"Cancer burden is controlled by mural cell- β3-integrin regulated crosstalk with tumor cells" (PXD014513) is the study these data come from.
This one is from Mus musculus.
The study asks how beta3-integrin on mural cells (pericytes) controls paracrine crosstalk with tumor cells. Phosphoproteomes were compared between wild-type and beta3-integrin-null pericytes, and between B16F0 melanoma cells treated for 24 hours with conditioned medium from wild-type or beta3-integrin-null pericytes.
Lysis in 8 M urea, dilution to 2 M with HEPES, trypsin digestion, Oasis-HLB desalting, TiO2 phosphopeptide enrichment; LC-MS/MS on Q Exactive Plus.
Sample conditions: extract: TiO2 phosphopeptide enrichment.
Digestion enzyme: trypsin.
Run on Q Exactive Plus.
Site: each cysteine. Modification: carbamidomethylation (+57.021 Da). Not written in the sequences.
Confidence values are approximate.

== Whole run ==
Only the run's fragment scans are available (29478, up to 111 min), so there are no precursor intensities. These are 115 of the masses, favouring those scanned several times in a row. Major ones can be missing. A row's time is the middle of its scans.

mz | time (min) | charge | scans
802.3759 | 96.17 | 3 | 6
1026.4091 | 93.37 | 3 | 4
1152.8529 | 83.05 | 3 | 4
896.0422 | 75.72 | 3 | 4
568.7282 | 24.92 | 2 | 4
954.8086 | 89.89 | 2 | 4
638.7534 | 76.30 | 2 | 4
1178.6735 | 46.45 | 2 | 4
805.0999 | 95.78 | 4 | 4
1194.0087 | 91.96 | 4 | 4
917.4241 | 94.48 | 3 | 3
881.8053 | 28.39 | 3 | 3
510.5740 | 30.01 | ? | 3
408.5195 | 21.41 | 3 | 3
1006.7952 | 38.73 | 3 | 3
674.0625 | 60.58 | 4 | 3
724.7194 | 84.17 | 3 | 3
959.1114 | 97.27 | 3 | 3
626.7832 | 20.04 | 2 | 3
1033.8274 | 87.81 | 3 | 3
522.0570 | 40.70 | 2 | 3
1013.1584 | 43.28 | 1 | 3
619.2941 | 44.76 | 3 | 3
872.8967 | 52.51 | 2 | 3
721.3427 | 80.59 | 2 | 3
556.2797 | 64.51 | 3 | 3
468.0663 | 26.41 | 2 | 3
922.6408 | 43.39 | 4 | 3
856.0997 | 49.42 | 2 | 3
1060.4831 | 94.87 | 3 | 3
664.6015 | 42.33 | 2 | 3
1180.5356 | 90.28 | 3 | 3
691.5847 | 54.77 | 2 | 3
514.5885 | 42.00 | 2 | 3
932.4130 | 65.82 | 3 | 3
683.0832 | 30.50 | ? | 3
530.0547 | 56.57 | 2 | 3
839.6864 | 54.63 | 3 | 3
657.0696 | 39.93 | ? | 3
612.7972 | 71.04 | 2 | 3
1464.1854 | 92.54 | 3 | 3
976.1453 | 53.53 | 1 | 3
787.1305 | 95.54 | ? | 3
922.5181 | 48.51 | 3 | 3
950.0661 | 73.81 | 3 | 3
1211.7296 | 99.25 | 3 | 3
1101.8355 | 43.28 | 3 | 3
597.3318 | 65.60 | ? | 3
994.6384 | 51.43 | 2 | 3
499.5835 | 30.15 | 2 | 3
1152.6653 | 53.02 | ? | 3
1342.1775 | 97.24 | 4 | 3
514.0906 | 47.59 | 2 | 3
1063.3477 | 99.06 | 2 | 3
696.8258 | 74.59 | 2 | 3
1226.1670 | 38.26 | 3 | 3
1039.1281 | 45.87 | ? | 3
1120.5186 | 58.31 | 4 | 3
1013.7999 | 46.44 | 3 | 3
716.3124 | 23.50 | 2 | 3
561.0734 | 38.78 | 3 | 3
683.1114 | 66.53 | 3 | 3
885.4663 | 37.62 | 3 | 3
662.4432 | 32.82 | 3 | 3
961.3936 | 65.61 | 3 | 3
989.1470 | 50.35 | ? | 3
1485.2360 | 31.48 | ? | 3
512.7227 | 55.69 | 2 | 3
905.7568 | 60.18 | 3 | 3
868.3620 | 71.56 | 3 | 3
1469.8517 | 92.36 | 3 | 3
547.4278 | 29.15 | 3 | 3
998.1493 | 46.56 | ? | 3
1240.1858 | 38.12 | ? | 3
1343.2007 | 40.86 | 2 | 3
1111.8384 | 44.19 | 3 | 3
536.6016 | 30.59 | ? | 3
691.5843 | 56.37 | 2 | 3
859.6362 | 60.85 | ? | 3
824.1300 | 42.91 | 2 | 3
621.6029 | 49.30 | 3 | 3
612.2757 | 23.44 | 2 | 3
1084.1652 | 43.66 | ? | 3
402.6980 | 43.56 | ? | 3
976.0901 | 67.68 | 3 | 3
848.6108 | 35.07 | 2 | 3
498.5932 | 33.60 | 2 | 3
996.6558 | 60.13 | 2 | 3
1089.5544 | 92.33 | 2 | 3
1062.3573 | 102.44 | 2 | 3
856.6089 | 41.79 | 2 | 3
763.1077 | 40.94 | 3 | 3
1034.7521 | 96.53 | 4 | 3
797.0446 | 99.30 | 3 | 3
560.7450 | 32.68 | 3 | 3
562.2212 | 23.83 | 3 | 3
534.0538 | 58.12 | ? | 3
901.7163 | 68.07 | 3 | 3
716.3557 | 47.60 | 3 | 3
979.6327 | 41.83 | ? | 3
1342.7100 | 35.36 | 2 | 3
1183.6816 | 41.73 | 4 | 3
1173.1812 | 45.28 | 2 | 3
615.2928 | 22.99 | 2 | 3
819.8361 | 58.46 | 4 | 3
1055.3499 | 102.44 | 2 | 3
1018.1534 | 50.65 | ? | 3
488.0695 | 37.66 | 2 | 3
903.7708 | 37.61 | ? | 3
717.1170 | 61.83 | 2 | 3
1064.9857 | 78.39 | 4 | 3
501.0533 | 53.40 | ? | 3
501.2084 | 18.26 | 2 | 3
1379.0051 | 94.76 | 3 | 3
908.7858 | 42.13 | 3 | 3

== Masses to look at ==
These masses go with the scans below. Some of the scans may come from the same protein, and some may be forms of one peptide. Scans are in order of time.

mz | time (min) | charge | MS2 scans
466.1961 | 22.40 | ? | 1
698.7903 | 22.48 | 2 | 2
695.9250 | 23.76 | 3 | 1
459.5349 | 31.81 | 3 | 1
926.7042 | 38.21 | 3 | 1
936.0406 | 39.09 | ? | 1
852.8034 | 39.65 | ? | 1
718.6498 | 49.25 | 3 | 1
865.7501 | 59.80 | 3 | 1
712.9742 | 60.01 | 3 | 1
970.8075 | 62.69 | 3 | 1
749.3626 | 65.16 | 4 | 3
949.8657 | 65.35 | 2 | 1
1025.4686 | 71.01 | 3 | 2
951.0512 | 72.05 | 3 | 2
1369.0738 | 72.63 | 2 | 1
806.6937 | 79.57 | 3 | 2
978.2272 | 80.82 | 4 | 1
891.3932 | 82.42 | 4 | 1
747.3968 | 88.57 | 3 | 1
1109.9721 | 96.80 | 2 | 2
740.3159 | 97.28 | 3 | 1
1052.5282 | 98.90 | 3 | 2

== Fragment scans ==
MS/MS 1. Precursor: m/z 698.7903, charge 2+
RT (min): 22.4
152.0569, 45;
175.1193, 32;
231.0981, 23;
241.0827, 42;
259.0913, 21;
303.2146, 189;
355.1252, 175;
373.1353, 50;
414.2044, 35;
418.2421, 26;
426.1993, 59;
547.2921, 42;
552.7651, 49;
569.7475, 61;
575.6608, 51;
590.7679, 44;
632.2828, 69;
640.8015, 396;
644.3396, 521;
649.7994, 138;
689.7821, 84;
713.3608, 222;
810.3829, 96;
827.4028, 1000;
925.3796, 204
Candidate peptides:
  EENVNS(+79.97)PEDKR (0.99)
From: Transcriptional regulator ATRX (Atrx, Q61687)
Ions assigned: 827.40 (y_7-H3PO4) | 644.34 (y_5) | 713.36 (y_6-H3PO4) | 925.38 (y_7) | 303.21 (y_2) | 355.13 (b_3-H2O) | 649.80 (prec-H3PO4++) | 689.78 (prec-H2O++) | 569.75 (y_9++) | 373.14 (b_3) | 547.29 (y_4) | 241.08 (b_2-H2O) | 414.20 (y_7-H3PO4++) | 175.12 (y_1) | 418.24 (y_3) | 231.10 (a_2) | 259.09 (b_2)

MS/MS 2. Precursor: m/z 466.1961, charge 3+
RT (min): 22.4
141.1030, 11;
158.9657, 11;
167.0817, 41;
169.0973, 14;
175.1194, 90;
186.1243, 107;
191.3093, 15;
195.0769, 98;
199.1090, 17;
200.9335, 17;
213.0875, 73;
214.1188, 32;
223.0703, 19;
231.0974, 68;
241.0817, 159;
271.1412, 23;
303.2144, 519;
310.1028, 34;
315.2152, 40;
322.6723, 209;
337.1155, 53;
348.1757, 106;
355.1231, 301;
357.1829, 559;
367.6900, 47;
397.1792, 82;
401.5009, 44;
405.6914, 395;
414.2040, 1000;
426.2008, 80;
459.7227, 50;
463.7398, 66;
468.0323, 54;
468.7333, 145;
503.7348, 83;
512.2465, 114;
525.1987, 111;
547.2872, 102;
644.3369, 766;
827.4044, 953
The same neutral mass as scan 1, at another charge and at about the same time. The peaks in common include that scan's y_1, y_2, y_4 and y_5.
Candidate peptides:
  EENVNS(+79.97)PEDKR (0.99)
From: Transcriptional regulator ATRX (Atrx, Q61687)
Ions assigned: 414.20 (y_7-H3PO4++) | 827.40 (y_7-H3PO4) | 644.34 (y_5) | 357.18 (y_6-H3PO4++) | 303.21 (y_2) | 355.12 (b_3-H2O) | 322.67 (y_5++) | 241.08 (b_2-H2O) | 186.12 (internal-NV-CO) | 547.29 (y_4) | 175.12 (y_1) | 231.10 (a_2) | 463.74 (y_8-H3PO4++) | 214.12 (internal-NV)

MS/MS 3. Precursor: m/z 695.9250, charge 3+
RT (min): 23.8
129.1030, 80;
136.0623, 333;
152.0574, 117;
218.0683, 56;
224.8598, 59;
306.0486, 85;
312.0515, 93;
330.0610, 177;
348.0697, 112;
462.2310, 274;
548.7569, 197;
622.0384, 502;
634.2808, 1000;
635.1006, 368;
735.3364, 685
Candidate peptides:
  AKTTQEGS(+79.97)S(+79.97)ADDTGDTEGR (0.20)
  AKT(+79.97)TQEGSS(+79.97)ADDTGDTEGR (0.10)
  AKTT(+79.97)QEGSS(+79.97)ADDTGDTEGR (0.10)
  AKT(+79.97)TQEGS(+79.97)SADDTGDTEGR (0.10)
The peaks do not settle the modification site.
From: Transcriptional regulator ATRX (Atrx, Q61687), if the peptide is right
Ions assigned for the leading candidate: 634.28 (y_6) | 735.34 (y_7) | 462.23 (y_4)

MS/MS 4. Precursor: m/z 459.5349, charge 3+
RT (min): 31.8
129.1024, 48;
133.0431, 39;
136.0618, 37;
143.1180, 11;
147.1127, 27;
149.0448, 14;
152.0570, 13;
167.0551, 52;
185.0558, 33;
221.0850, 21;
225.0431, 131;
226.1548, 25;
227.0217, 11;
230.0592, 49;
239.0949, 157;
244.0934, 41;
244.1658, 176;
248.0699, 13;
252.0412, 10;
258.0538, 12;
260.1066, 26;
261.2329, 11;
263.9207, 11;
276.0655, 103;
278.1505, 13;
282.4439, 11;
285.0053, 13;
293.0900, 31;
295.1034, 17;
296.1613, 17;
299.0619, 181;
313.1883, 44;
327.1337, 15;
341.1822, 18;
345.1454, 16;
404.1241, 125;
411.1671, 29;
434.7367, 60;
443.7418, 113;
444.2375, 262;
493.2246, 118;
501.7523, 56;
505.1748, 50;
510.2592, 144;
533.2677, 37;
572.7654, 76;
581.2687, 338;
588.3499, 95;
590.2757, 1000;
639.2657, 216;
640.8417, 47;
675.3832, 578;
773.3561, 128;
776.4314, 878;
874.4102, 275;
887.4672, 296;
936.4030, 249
Candidate peptides:
  VCDQTSKFS(+79.97)PK (0.99)
From: Transcriptional regulator ATRX (Atrx, Q61687)
Ions assigned: 590.28 (y_10-H3PO4++) | 776.43 (y_7-H3PO4) | 675.38 (y_6-H3PO4) | 874.41 (y_7) | 639.27 (y_10++) | 244.17 (y_2) | 510.26 (y_9-H3PO4++) | 773.36 (y_6) | 404.12 (internal-CDQ) | 493.22 (y_8-NH3++) | 276.07 (internal-CD) | 588.35 (y_5-H3PO4) | 505.17 (internal-CDQT) | 129.10 (y_1-H2O) | 313.19 (y_3-H3PO4) | 244.09 (internal-DQ) | 133.04 (Imm-C(cam)) | 411.17 (y_3) | 147.11 (y_1) | 260.11 (b_2) | 226.15 (y_2-H2O) | 248.07 (internal-CD-CO)

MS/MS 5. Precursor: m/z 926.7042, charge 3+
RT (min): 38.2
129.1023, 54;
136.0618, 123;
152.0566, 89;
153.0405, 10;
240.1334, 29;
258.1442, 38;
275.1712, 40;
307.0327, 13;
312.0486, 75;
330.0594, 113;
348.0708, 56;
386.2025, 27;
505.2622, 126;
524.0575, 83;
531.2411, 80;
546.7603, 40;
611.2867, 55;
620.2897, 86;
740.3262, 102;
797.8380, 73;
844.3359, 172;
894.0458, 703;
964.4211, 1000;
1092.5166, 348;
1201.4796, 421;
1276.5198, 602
Candidate peptides:
  KASEDES(+79.97)DLEDEEEKSQEDTEQK (0.90)
  KAS(+79.97)EDESDLEDEEEKSQEDTEQK (0.05)
The peaks do not settle the modification site.
From: DNA replication licensing factor MCM3 (Mcm3, P25206)
Ions assigned for the leading candidate: 964.42 (y_8) | 894.05 (prec-H3PO4+++) | 1276.52 (y_22-H3PO4++) | 1201.48 (b_11-H3PO4) | 1092.52 (y_9) | 844.34 (b_8-H3PO4) | 505.26 (y_4) | 740.33 (y_12++) | 620.29 (y_5) | 531.24 (b_5) | 797.84 (y_13++) | 611.29 (y_10++) | 129.10 (y_1-H2O) | 275.17 (y_2) | 546.76 (y_9++) | 258.14 (y_2-NH3) | 386.20 (y_3-H2O)

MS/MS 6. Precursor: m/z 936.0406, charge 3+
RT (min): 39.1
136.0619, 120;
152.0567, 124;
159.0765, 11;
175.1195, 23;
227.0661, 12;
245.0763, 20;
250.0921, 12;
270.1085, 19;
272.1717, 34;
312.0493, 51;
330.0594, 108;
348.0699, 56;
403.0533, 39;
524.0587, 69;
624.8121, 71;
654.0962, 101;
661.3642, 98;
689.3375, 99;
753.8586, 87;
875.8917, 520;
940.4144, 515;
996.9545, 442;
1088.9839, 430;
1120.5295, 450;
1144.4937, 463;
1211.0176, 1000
Candidate peptides:
  ASEDES(+79.97)DLEDEEEKSQEDTEQKR (0.98)
From: DNA replication licensing factor MCM3 (Mcm3, P25206)
Ions assigned: 1211.02 (y_20-H3PO4++) | 875.89 (y_14++) | 940.41 (y_15++) | 1120.53 (y_9) | 996.95 (y_16++) | 1088.98 (y_18-H3PO4++) | 689.34 (y_11++) | 661.36 (y_5) | 753.86 (y_12++) | 624.81 (y_10++) | 175.12 (y_1) | 245.08 (internal-ED) | 270.11 (b_3-H2O) | 227.07 (internal-ED-H2O) | 159.08 (b_2)

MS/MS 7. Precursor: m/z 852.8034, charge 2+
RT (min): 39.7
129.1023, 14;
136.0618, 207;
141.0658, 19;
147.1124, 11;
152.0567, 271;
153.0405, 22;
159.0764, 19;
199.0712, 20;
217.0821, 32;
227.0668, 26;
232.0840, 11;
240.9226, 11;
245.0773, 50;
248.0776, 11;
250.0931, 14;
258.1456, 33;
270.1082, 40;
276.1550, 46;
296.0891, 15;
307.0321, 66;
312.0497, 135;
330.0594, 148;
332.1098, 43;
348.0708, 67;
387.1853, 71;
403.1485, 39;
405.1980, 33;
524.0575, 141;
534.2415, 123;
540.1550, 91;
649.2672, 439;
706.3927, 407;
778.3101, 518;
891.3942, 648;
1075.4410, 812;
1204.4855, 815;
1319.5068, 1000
Candidate peptides:
  ASEDES(+79.97)DLEDEEEK (0.99)
From: DNA replication licensing factor MCM3 (Mcm3, P25206)
Ions assigned: 1319.51 (y_11-H3PO4) | 1204.49 (y_10-H3PO4) | 1075.44 (y_9-H3PO4) | 891.39 (y_7) | 778.31 (y_6) | 649.27 (y_5) | 534.24 (y_4) | 387.19 (y_3-H2O) | 245.08 (internal-ED) | 276.16 (y_2) | 332.11 (internal-SED) | 270.11 (b_3-H2O) | 403.15 (b_4) | 258.15 (y_2-H2O) | 405.20 (y_3) | 217.08 (internal-SE) | 227.07 (internal-ED-H2O) | 199.07 (internal-SE-H2O) | 159.08 (b_2) | 141.07 (b_2-H2O) | 129.10 (y_1-H2O) | 147.11 (y_1)

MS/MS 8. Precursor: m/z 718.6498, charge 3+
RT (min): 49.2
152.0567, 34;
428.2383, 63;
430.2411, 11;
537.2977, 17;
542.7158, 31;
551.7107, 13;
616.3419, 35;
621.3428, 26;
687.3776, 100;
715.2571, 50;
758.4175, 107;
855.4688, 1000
Candidate peptides:
  QGS(+79.97)RPGS(+79.97)PGSEVPAASVTGPR (0.40)
  QGSRPGS(+79.97)PGS(+79.97)EVPAASVTGPR (0.40)
  QGS(+79.97)RPGSPGS(+79.97)EVPAASVTGPR (0.10)
The peaks do not settle the modification site.
From: WD repeat-containing protein 90 (Wdr90, Q6ZPG2)
Ions assigned for the leading candidate: 855.47 (y_9) | 758.42 (y_8) | 687.38 (y_7) | 428.24 (y_9++) | 616.34 (y_6) | 430.24 (y_4)

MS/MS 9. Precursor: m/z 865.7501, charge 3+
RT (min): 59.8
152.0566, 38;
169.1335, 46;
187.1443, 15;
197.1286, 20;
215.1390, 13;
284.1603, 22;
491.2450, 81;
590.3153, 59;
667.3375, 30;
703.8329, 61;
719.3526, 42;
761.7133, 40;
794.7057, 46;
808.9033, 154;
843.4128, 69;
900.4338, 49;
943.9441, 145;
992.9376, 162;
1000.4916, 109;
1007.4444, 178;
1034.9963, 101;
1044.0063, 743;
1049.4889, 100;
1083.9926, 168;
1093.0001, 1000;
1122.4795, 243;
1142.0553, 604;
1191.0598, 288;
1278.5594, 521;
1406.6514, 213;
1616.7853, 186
Candidate peptides:
  LTPVSLSNS(+79.97)PIKGVDCQEVSQEK (0.98)
From: Transcriptional regulator ATRX (Atrx, Q61687)
Ions assigned: 1093.00 (y_19++) | 1044.01 (b_19-H2O++) | 1142.06 (y_21-H3PO4++) | 1278.56 (y_11) | 1191.06 (y_21++) | 1122.48 (y_9) | 1406.65 (y_12) | 1616.79 (y_14) | 1007.44 (y_8) | 1083.99 (y_19-H2O++) | 992.94 (y_17++) | 808.90 (y_14++) | 943.94 (y_17-H3PO4++) | 1000.49 (y_18-H3PO4++) | 1049.49 (y_18++) | 491.25 (y_4) | 843.41 (y_15-H3PO4++) | 703.83 (y_12++) | 590.32 (y_5) | 900.43 (y_16-H3PO4++) | 719.35 (y_6) | 284.16 (internal-PVS) | 197.13 (b_2-H2O) | 187.14 (a_2) | 215.14 (b_2)

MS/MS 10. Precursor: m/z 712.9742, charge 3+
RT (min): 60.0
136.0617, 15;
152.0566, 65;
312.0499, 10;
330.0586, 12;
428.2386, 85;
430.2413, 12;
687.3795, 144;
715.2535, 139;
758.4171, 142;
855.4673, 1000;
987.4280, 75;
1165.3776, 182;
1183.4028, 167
Candidate peptides:
  (-17.03)-QGS(+79.97)RPGS(+79.97)PGSEVPAASVTGPR (0.85)
From: WD repeat-containing protein 90 (Wdr90, Q6ZPG2)
Ions assigned: 855.47 (y_9) | 1165.38 (b_11-H2O) | 687.38 (y_7) | 758.42 (y_8) | 715.25 (b_7-H3PO4) | 428.24 (y_9++) | 430.24 (y_4)

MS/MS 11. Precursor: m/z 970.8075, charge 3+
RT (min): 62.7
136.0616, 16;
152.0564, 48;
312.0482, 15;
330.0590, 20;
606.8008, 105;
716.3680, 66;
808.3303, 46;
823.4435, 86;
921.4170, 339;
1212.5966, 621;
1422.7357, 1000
Candidate peptides:
  RQS(+79.97)AGDLLPSAGPSAPLPAAEQGPGGTTAR (0.60)
From: TBC1 domain family member 12 (Tbc1d12, Q6A039), if the peptide is right
Ions assigned: 1422.74 (y_15) | 1212.60 (y_13) | 921.42 (b_8) | 606.80 (y_13++) | 823.44 (b_8-H3PO4) | 716.37 (y_8) | 808.33 (b_7)

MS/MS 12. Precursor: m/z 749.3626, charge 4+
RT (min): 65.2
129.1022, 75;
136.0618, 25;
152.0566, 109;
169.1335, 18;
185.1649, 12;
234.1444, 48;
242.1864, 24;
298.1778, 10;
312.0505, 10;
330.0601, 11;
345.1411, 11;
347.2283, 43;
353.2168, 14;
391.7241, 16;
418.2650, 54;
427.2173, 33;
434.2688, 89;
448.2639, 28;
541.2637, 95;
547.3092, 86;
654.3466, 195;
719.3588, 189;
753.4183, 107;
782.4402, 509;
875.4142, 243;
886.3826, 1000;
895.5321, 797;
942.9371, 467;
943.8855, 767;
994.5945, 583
Candidate peptides:
  IKPVTENLVLPSHTGFCQS(+79.97)SGDEALSK (0.40)
  IKPVTENLVLPSHTGFCQSS(+79.97)GDEALSK (0.35)
  IKPVTENLVLPS(+79.97)HTGFCQSSGDEALSK (0.05)
The peaks do not settle the modification site.
From: Transcriptional regulator ATRX (Atrx, Q61687)
Ions assigned for the leading candidate: 895.53 (b_8) | 994.59 (b_9) | 782.44 (b_7) | 875.41 (y_9-H3PO4) | 654.35 (internal-PVTENL) | 719.36 (y_7) | 541.26 (internal-PVTEN) | 547.31 (y_5) | 129.10 (y_1-H2O) | 418.27 (y_4) | 234.14 (y_2) | 347.23 (y_3) | 427.22 (internal-PVTE) | 448.26 (b_8++) | 242.19 (b_2) | 391.72 (b_7++) | 345.14 (internal-TEN) | 298.18 (internal-PVT)

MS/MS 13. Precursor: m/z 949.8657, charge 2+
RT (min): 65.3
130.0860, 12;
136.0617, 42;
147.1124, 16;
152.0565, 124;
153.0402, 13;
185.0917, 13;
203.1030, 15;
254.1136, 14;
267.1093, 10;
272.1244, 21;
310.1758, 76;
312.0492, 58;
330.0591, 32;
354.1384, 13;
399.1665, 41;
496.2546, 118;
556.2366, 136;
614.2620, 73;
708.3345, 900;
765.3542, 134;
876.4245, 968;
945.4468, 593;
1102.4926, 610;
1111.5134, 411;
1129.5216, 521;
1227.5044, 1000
Candidate peptides:
  TTS(+79.97)TSNPSS(+79.97)PAPDWYK (0.55)
  TTST(+79.97)SNPSS(+79.97)PAPDWYK (0.15)
  TTSTS(+79.97)NPSS(+79.97)PAPDWYK (0.10)
  TT(+79.97)STSNPSS(+79.97)PAPDWYK (0.05)
The peaks do not settle the modification site.
From: Transcriptional regulator ATRX (Atrx, Q61687)
Ions assigned for the leading candidate: 1227.50 (y_10) | 876.42 (y_7) | 708.33 (y_5) | 945.45 (y_8-H3PO4) | 1129.52 (y_10-H3PO4) | 496.25 (y_3) | 310.18 (y_2) | 614.26 (y_10++) | 399.17 (internal-PDW) | 272.12 (b_3-H3PO4) | 147.11 (y_1) | 203.10 (b_2) | 185.09 (b_2-H2O) | 130.09 (y_1-NH3)

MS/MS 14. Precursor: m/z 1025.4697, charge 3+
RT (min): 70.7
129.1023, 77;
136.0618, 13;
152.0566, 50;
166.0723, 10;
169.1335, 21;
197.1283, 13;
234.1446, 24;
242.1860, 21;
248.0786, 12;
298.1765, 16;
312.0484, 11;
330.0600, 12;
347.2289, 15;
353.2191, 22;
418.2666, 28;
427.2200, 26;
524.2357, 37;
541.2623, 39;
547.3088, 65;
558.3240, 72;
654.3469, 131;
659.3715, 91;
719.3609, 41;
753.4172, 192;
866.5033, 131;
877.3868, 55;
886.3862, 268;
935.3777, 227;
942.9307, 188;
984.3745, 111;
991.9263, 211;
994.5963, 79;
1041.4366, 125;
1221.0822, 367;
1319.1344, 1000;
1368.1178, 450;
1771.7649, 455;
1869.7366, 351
Candidate peptides:
  IKPVTENLVLPSHTGFCQS(+79.97)S(+79.97)GDEALSK (0.20)
  IKPVTENLVLPS(+79.97)HTGFCQS(+79.97)SGDEALSK (0.20)
  IKPVTENLVLPS(+79.97)HTGFCQSS(+79.97)GDEALSK (0.20)
  IKPVTENLVLPSHT(+79.97)GFCQS(+79.97)SGDEALSK (0.10)
The peaks do not settle the modification site.
From: Transcriptional regulator ATRX (Atrx, Q61687), if the peptide is right
Ions assigned for the leading candidate: 1368.12 (y_25-H3PO4++) | 1869.74 (y_17-H3PO4) | 935.38 (y_17-H3PO4++) | 991.93 (y_18-H3PO4++) | 654.35 (internal-PVTENL) | 984.37 (y_17++) | 994.60 (b_9) | 129.10 (y_1-H2O) | 547.31 (y_5) | 719.36 (y_7) | 541.26 (internal-PVTEN) | 418.27 (y_4) | 427.22 (internal-PVTE) | 234.14 (y_2) | 242.19 (b_2) | 298.18 (internal-PVT) | 347.23 (y_3)

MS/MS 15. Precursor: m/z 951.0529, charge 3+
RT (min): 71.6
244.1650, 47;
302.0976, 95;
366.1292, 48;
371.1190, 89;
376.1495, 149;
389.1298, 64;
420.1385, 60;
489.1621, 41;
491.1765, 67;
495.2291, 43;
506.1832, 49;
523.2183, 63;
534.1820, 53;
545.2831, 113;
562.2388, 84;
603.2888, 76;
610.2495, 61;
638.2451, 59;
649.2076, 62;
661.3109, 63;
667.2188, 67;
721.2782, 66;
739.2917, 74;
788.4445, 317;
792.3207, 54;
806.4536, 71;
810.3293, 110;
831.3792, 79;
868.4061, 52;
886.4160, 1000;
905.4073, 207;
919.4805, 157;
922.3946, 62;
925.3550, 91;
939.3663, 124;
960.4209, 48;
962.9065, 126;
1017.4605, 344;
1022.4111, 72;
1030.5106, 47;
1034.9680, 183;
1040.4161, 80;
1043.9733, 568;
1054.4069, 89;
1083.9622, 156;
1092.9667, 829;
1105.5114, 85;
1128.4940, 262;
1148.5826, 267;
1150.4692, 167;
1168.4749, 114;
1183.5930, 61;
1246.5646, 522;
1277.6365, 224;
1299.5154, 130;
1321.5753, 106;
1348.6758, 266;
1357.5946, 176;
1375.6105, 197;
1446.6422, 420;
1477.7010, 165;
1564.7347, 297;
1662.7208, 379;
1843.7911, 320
Candidate peptides:
  DGESYDPYDFSEAETQMPQVHT(+79.97)PK (0.99)
From: DNA replication licensing factor MCM3 (Mcm3, P25206)
Ions assigned: 886.42 (y_7) | 1092.97 (y_18++) | 1043.97 (y_18-H3PO4++) | 1246.56 (y_10) | 1446.64 (y_12) | 1662.72 (y_14) | 1017.46 (y_8) | 788.44 (y_7-H3PO4) | 1564.73 (y_14-H3PO4) | 1148.58 (y_10-H3PO4) | 1348.68 (y_12-H3PO4) | 1128.49 (y_9-NH3) | 1277.64 (y_11-H3PO4) | 1375.61 (y_11) | 1357.59 (y_11-H2O) | 1150.47 (y_19++) | 1477.70 (y_13-H3PO4) | 919.48 (y_8-H3PO4) | 1083.96 (y_18-H2O++) | 376.15 (internal-YDP) | 962.91 (y_16++) | 302.10 (b_3) | 371.12 (b_4-H2O) | 562.24 (y_4) | 739.29 (internal-PYDFSE) | 667.22 (b_6) | 491.18 (internal-DPYD) | 389.13 (b_4) | 523.22 (internal-PYDF) | 661.31 (y_5) | 649.21 (b_6-H2O) | 610.25 (internal-PYDFS) | 534.18 (b_5-H2O) | 868.41 (y_7-H2O) | 366.13 (internal-SYD) | 244.17 (y_2)

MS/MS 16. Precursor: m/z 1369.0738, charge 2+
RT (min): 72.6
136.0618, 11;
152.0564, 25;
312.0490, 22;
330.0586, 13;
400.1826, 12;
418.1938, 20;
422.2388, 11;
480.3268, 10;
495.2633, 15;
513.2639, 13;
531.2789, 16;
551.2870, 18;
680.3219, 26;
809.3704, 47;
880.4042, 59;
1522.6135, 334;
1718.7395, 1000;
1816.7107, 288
Candidate peptides:
  TTQSLQDFPVADS(+79.97)EEEAEEEFQK (0.90)
From: Tuftelin-interacting protein 11 (Tfip11, Q9ERA6)
Ions assigned: 1718.74 (y_15-H3PO4) | 1522.61 (y_13-H3PO4) | 1816.71 (y_15) | 880.40 (y_7) | 809.37 (y_6) | 680.32 (y_5) | 418.19 (b_4) | 551.29 (y_4) | 531.28 (b_5) | 513.26 (b_5-H2O) | 400.18 (b_4-H2O) | 422.24 (y_3)

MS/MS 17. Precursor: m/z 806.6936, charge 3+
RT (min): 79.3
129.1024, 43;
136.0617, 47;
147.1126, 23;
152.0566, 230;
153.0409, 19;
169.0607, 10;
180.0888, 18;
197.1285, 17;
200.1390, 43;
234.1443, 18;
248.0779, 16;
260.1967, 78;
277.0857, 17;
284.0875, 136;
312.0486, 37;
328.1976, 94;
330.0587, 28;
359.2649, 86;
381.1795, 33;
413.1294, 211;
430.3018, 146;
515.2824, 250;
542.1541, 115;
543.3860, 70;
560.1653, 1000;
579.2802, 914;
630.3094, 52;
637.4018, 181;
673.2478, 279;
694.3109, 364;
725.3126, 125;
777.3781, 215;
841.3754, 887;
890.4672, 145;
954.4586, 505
Candidate peptides:
  AKQPVIGDQNS(+79.97)DS(+79.97)DEMLAVLK (0.90)
From: Transcriptional regulator ATRX (Atrx, Q61687)
Ions assigned: 637.40 (b_6) | 430.30 (y_4) | 328.20 (b_3) | 359.26 (y_3) | 260.20 (y_2) | 543.39 (y_5) | 129.10 (y_1-H2O) | 200.14 (b_2) | 147.11 (y_1)

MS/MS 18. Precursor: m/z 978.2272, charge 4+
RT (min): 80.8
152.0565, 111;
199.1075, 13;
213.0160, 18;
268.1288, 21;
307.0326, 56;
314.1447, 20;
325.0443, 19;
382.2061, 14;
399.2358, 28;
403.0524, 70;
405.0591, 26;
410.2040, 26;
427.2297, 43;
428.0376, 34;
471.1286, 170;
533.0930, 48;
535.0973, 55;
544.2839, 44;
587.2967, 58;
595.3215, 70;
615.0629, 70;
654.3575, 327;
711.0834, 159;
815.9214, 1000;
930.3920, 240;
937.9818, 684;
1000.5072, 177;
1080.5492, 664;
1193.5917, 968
Candidate peptides:
  AGQGIPAPPEAS(+79.97)PTAVPEPSTPFPPVLASGMSHPPPTSR (0.50)
  AGQGIPAPPEASPT(+79.97)AVPEPSTPFPPVLASGMSHPPPTSR (0.05)
The peaks do not settle the modification site.
From: UV excision repair protein RAD23 homolog A (Rad23a, P54726), if the peptide is right
Ions assigned for the leading candidate: 815.92 (y_16++) | 1193.59 (y_23++) | 937.98 (y_18++) | 1080.55 (y_21++) | 654.36 (y_6) | 595.32 (b_7) | 544.28 (y_16+++) | 427.23 (b_5) | 399.24 (a_5) | 410.20 (b_5-NH3) | 314.14 (b_4) | 199.11 (internal-PT)

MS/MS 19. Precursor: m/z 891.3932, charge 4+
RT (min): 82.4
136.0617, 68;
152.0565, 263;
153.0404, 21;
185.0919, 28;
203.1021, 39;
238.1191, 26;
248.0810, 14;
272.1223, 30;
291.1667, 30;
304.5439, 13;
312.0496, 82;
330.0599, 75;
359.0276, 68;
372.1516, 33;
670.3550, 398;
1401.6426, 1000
Candidate peptides:
  TTSTSNPSS(+79.97)PAPDWYKDFVTDTDAEVLEHSGK (0.30)
  TTS(+79.97)TSNPSSPAPDWYKDFVTDTDAEVLEHSGK (0.10)
  TTSTS(+79.97)NPSSPAPDWYKDFVTDTDAEVLEHSGK (0.05)
  TTSTSNPS(+79.97)SPAPDWYKDFVTDTDAEVLEHSGK (0.05)
The peaks do not settle the modification site.
From: Transcriptional regulator ATRX (Atrx, Q61687), if the peptide is right
Ions assigned for the leading candidate: 1401.64 (y_13) | 670.36 (y_6) | 203.10 (b_2) | 272.12 (b_3-H2O) | 291.17 (y_3) | 185.09 (b_2-H2O)

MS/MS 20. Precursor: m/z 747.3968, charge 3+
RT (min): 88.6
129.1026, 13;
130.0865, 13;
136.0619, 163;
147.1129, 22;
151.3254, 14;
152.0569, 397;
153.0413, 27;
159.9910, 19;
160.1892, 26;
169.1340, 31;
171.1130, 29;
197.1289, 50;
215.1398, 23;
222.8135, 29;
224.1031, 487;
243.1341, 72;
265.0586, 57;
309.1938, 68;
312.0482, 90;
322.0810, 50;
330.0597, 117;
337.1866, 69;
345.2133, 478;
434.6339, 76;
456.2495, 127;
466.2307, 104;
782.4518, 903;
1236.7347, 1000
Candidate peptides:
  S(+79.97)PGLELPVMSHTILLVQPTK (0.90)
From: Enhancer of rudimentary homolog (Erh, G3UW85)
Ions assigned: 1236.73 (y_11) | 782.45 (y_14++) | 224.10 (b_3-H3PO4) | 345.21 (y_3) | 456.25 (y_4-NH3) | 466.23 (b_5-H3PO4) | 243.13 (internal-LE) | 337.19 (b_4-H3PO4) | 265.06 (b_2) | 322.08 (b_3) | 197.13 (internal-PV) | 169.13 (internal-PV-CO) | 171.11 (internal-GL) | 215.14 (internal-TI) | 147.11 (y_1) | 130.09 (y_1-NH3) | 129.10 (y_1-H2O)

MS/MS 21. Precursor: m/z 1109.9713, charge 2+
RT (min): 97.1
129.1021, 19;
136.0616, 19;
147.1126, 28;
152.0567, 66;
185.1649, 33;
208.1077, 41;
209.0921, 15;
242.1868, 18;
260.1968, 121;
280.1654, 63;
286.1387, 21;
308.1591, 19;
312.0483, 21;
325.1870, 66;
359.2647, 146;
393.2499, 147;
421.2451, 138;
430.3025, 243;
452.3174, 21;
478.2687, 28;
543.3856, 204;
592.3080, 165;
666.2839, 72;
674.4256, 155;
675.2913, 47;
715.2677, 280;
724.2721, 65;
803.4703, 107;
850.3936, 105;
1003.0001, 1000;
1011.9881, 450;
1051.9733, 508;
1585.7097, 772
Against scan 17, the neutral mass is about 199.13 Da lighter. The peaks in common include scan 17's y_1, y_2, y_3, y_4 and y_5.
Candidate peptides:
  QPVIGDQNS(+79.97)DS(+79.97)DEMLAVLK (0.90)
From: Transcriptional regulator ATRX (Atrx, Q61687)
Ions assigned: 430.30 (y_4) | 543.39 (y_5) | 592.31 (b_6-H2O) | 674.43 (y_6) | 359.26 (y_3) | 421.25 (b_4-NH3) | 260.20 (y_2) | 803.47 (y_7) | 325.19 (b_3) | 208.11 (b_2-H2O) | 478.27 (b_5-NH3) | 147.11 (y_1) | 286.14 (internal-IGD) | 308.16 (b_3-NH3) | 129.10 (y_1-H2O) | 242.19 (y_2-H2O) | 209.09 (b_2-NH3)

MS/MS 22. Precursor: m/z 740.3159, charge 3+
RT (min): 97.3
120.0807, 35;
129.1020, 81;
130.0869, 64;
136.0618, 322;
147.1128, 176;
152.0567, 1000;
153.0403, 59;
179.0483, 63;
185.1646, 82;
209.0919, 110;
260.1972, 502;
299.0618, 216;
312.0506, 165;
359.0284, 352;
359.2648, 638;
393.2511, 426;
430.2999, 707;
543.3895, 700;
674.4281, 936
The same neutral mass as scan 21, in a different charge state and at about the same time. The peaks in common include scan 21's y_1, y_2, y_3, y_4, y_5 and y_6.
Candidate peptides:
  QPVIGDQNS(+79.97)DS(+79.97)DEMLAVLK (0.90)
From: Transcriptional regulator ATRX (Atrx, Q61687)
Ions assigned: 674.43 (y_6) | 430.30 (y_4) | 543.39 (y_5) | 359.26 (y_3) | 260.20 (y_2) | 147.11 (y_1) | 209.09 (b_2-NH3) | 129.10 (y_1-H2O) | 130.09 (y_1-NH3)

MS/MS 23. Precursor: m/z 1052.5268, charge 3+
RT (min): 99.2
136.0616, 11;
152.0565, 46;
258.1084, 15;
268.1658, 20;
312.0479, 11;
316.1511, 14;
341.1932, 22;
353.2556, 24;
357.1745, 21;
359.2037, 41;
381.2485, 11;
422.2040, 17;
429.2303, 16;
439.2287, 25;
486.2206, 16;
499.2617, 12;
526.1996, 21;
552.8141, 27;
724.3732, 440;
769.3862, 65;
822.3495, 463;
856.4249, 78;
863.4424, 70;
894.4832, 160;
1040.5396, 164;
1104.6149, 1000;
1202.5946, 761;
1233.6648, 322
Candidate peptides:
  GPGQVSTAASALSLDLQEVEPLGLPQAS(+79.97)PSR (0.85)
From: Enhancer of mRNA-decapping protein 4 (Edc4, Q3UJB9)
Ions assigned: 1104.61 (y_11-H3PO4) | 1202.59 (y_11) | 822.35 (y_7) | 724.37 (y_7-H3PO4) | 1233.66 (y_12-H3PO4) | 1040.54 (b_12) | 894.48 (y_9-H3PO4) | 856.42 (b_10) | 769.39 (b_9) | 359.20 (y_3) | 552.81 (y_11-H3PO4++) | 439.23 (b_5) | 341.19 (y_3-H2O) | 526.20 (y_4) | 357.17 (internal-DLQ) | 268.17 (internal-PLG) | 422.20 (b_5-NH3) | 486.22 (internal-DLQE) | 258.11 (internal-QE) | 316.15 (internal-SLD) | 499.26 (y_5-H3PO4) | 381.25 (internal-PLGL)

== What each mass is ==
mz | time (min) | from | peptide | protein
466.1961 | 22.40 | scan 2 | EENVNS(+79.97)PEDKR | Atrx
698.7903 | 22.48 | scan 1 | EENVNS(+79.97)PEDKR | Atrx
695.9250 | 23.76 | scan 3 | AKTTQEGS(+79.97)S(+79.97)ADDTGDTEGR (only a guess) | Atrx, if the peptide is right
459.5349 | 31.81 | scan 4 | VCDQTSKFS(+79.97)PK | Atrx
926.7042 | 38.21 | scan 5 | KASEDES(+79.97)DLEDEEEKSQEDTEQK (site uncertain) | Mcm3
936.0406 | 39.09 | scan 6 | ASEDES(+79.97)DLEDEEEKSQEDTEQKR | Mcm3
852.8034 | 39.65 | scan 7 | ASEDES(+79.97)DLEDEEEK | Mcm3
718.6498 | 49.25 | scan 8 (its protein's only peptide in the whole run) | QGS(+79.97)RPGS(+79.97)PGSEVPAASVTGPR (site uncertain) | Wdr90 (rests on one peptide)
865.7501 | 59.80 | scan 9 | LTPVSLSNS(+79.97)PIKGVDCQEVSQEK | Atrx
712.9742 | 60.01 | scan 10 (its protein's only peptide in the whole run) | (-17.03)-QGS(+79.97)RPGS(+79.97)PGSEVPAASVTGPR | Wdr90 (rests on one peptide)
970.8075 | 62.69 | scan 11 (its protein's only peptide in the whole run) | RQS(+79.97)AGDLLPSAGPSAPLPAAEQGPGGTTAR (uncertain) | Tbc1d12, if the peptide is right (rests on one peptide)
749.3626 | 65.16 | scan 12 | IKPVTENLVLPSHTGFCQS(+79.97)SGDEALSK (site uncertain) | Atrx
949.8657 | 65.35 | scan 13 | TTS(+79.97)TSNPSS(+79.97)PAPDWYK (site uncertain) | Atrx
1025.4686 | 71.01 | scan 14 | IKPVTENLVLPSHTGFCQS(+79.97)S(+79.97)GDEALSK (only a guess) | Atrx, if the peptide is right
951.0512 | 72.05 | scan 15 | DGESYDPYDFSEAETQMPQVHT(+79.97)PK | Mcm3
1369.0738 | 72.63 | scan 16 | TTQSLQDFPVADS(+79.97)EEEAEEEFQK | Tfip11
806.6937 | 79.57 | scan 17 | AKQPVIGDQNS(+79.97)DS(+79.97)DEMLAVLK | Atrx
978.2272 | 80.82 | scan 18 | AGQGIPAPPEAS(+79.97)PTAVPEPSTPFPPVLASGMSHPPPTSR (uncertain) | Rad23a, if the peptide is right
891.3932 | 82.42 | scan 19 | TTSTSNPSS(+79.97)PAPDWYKDFVTDTDAEVLEHSGK (only a guess) | Atrx, if the peptide is right
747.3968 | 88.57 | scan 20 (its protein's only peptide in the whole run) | S(+79.97)PGLELPVMSHTILLVQPTK | Erh (rests on one peptide)
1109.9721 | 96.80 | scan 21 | QPVIGDQNS(+79.97)DS(+79.97)DEMLAVLK | Atrx
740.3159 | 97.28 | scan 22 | QPVIGDQNS(+79.97)DS(+79.97)DEMLAVLK | Atrx
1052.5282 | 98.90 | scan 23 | GPGQVSTAASALSLDLQEVEPLGLPQAS(+79.97)PSR | Edc4

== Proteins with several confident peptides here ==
- Scans 1, 2, 4, 9, 12, 13, 17, 21 and 22: 7 peptides of Transcriptional regulator ATRX (Atrx, Q61687). These scans cover residues 307-317, 582-604, 707-727, 907-917, 1205-1231 and 1971-1986 of its 2476 residues. Scans 3, 14 and 19 may belong here too.
- Scans 5, 6, 7 and 15: 4 peptides of DNA replication licensing factor MCM3 (Mcm3, P25206). These scans cover residues 666-689 and 698-721 of its 812 residues.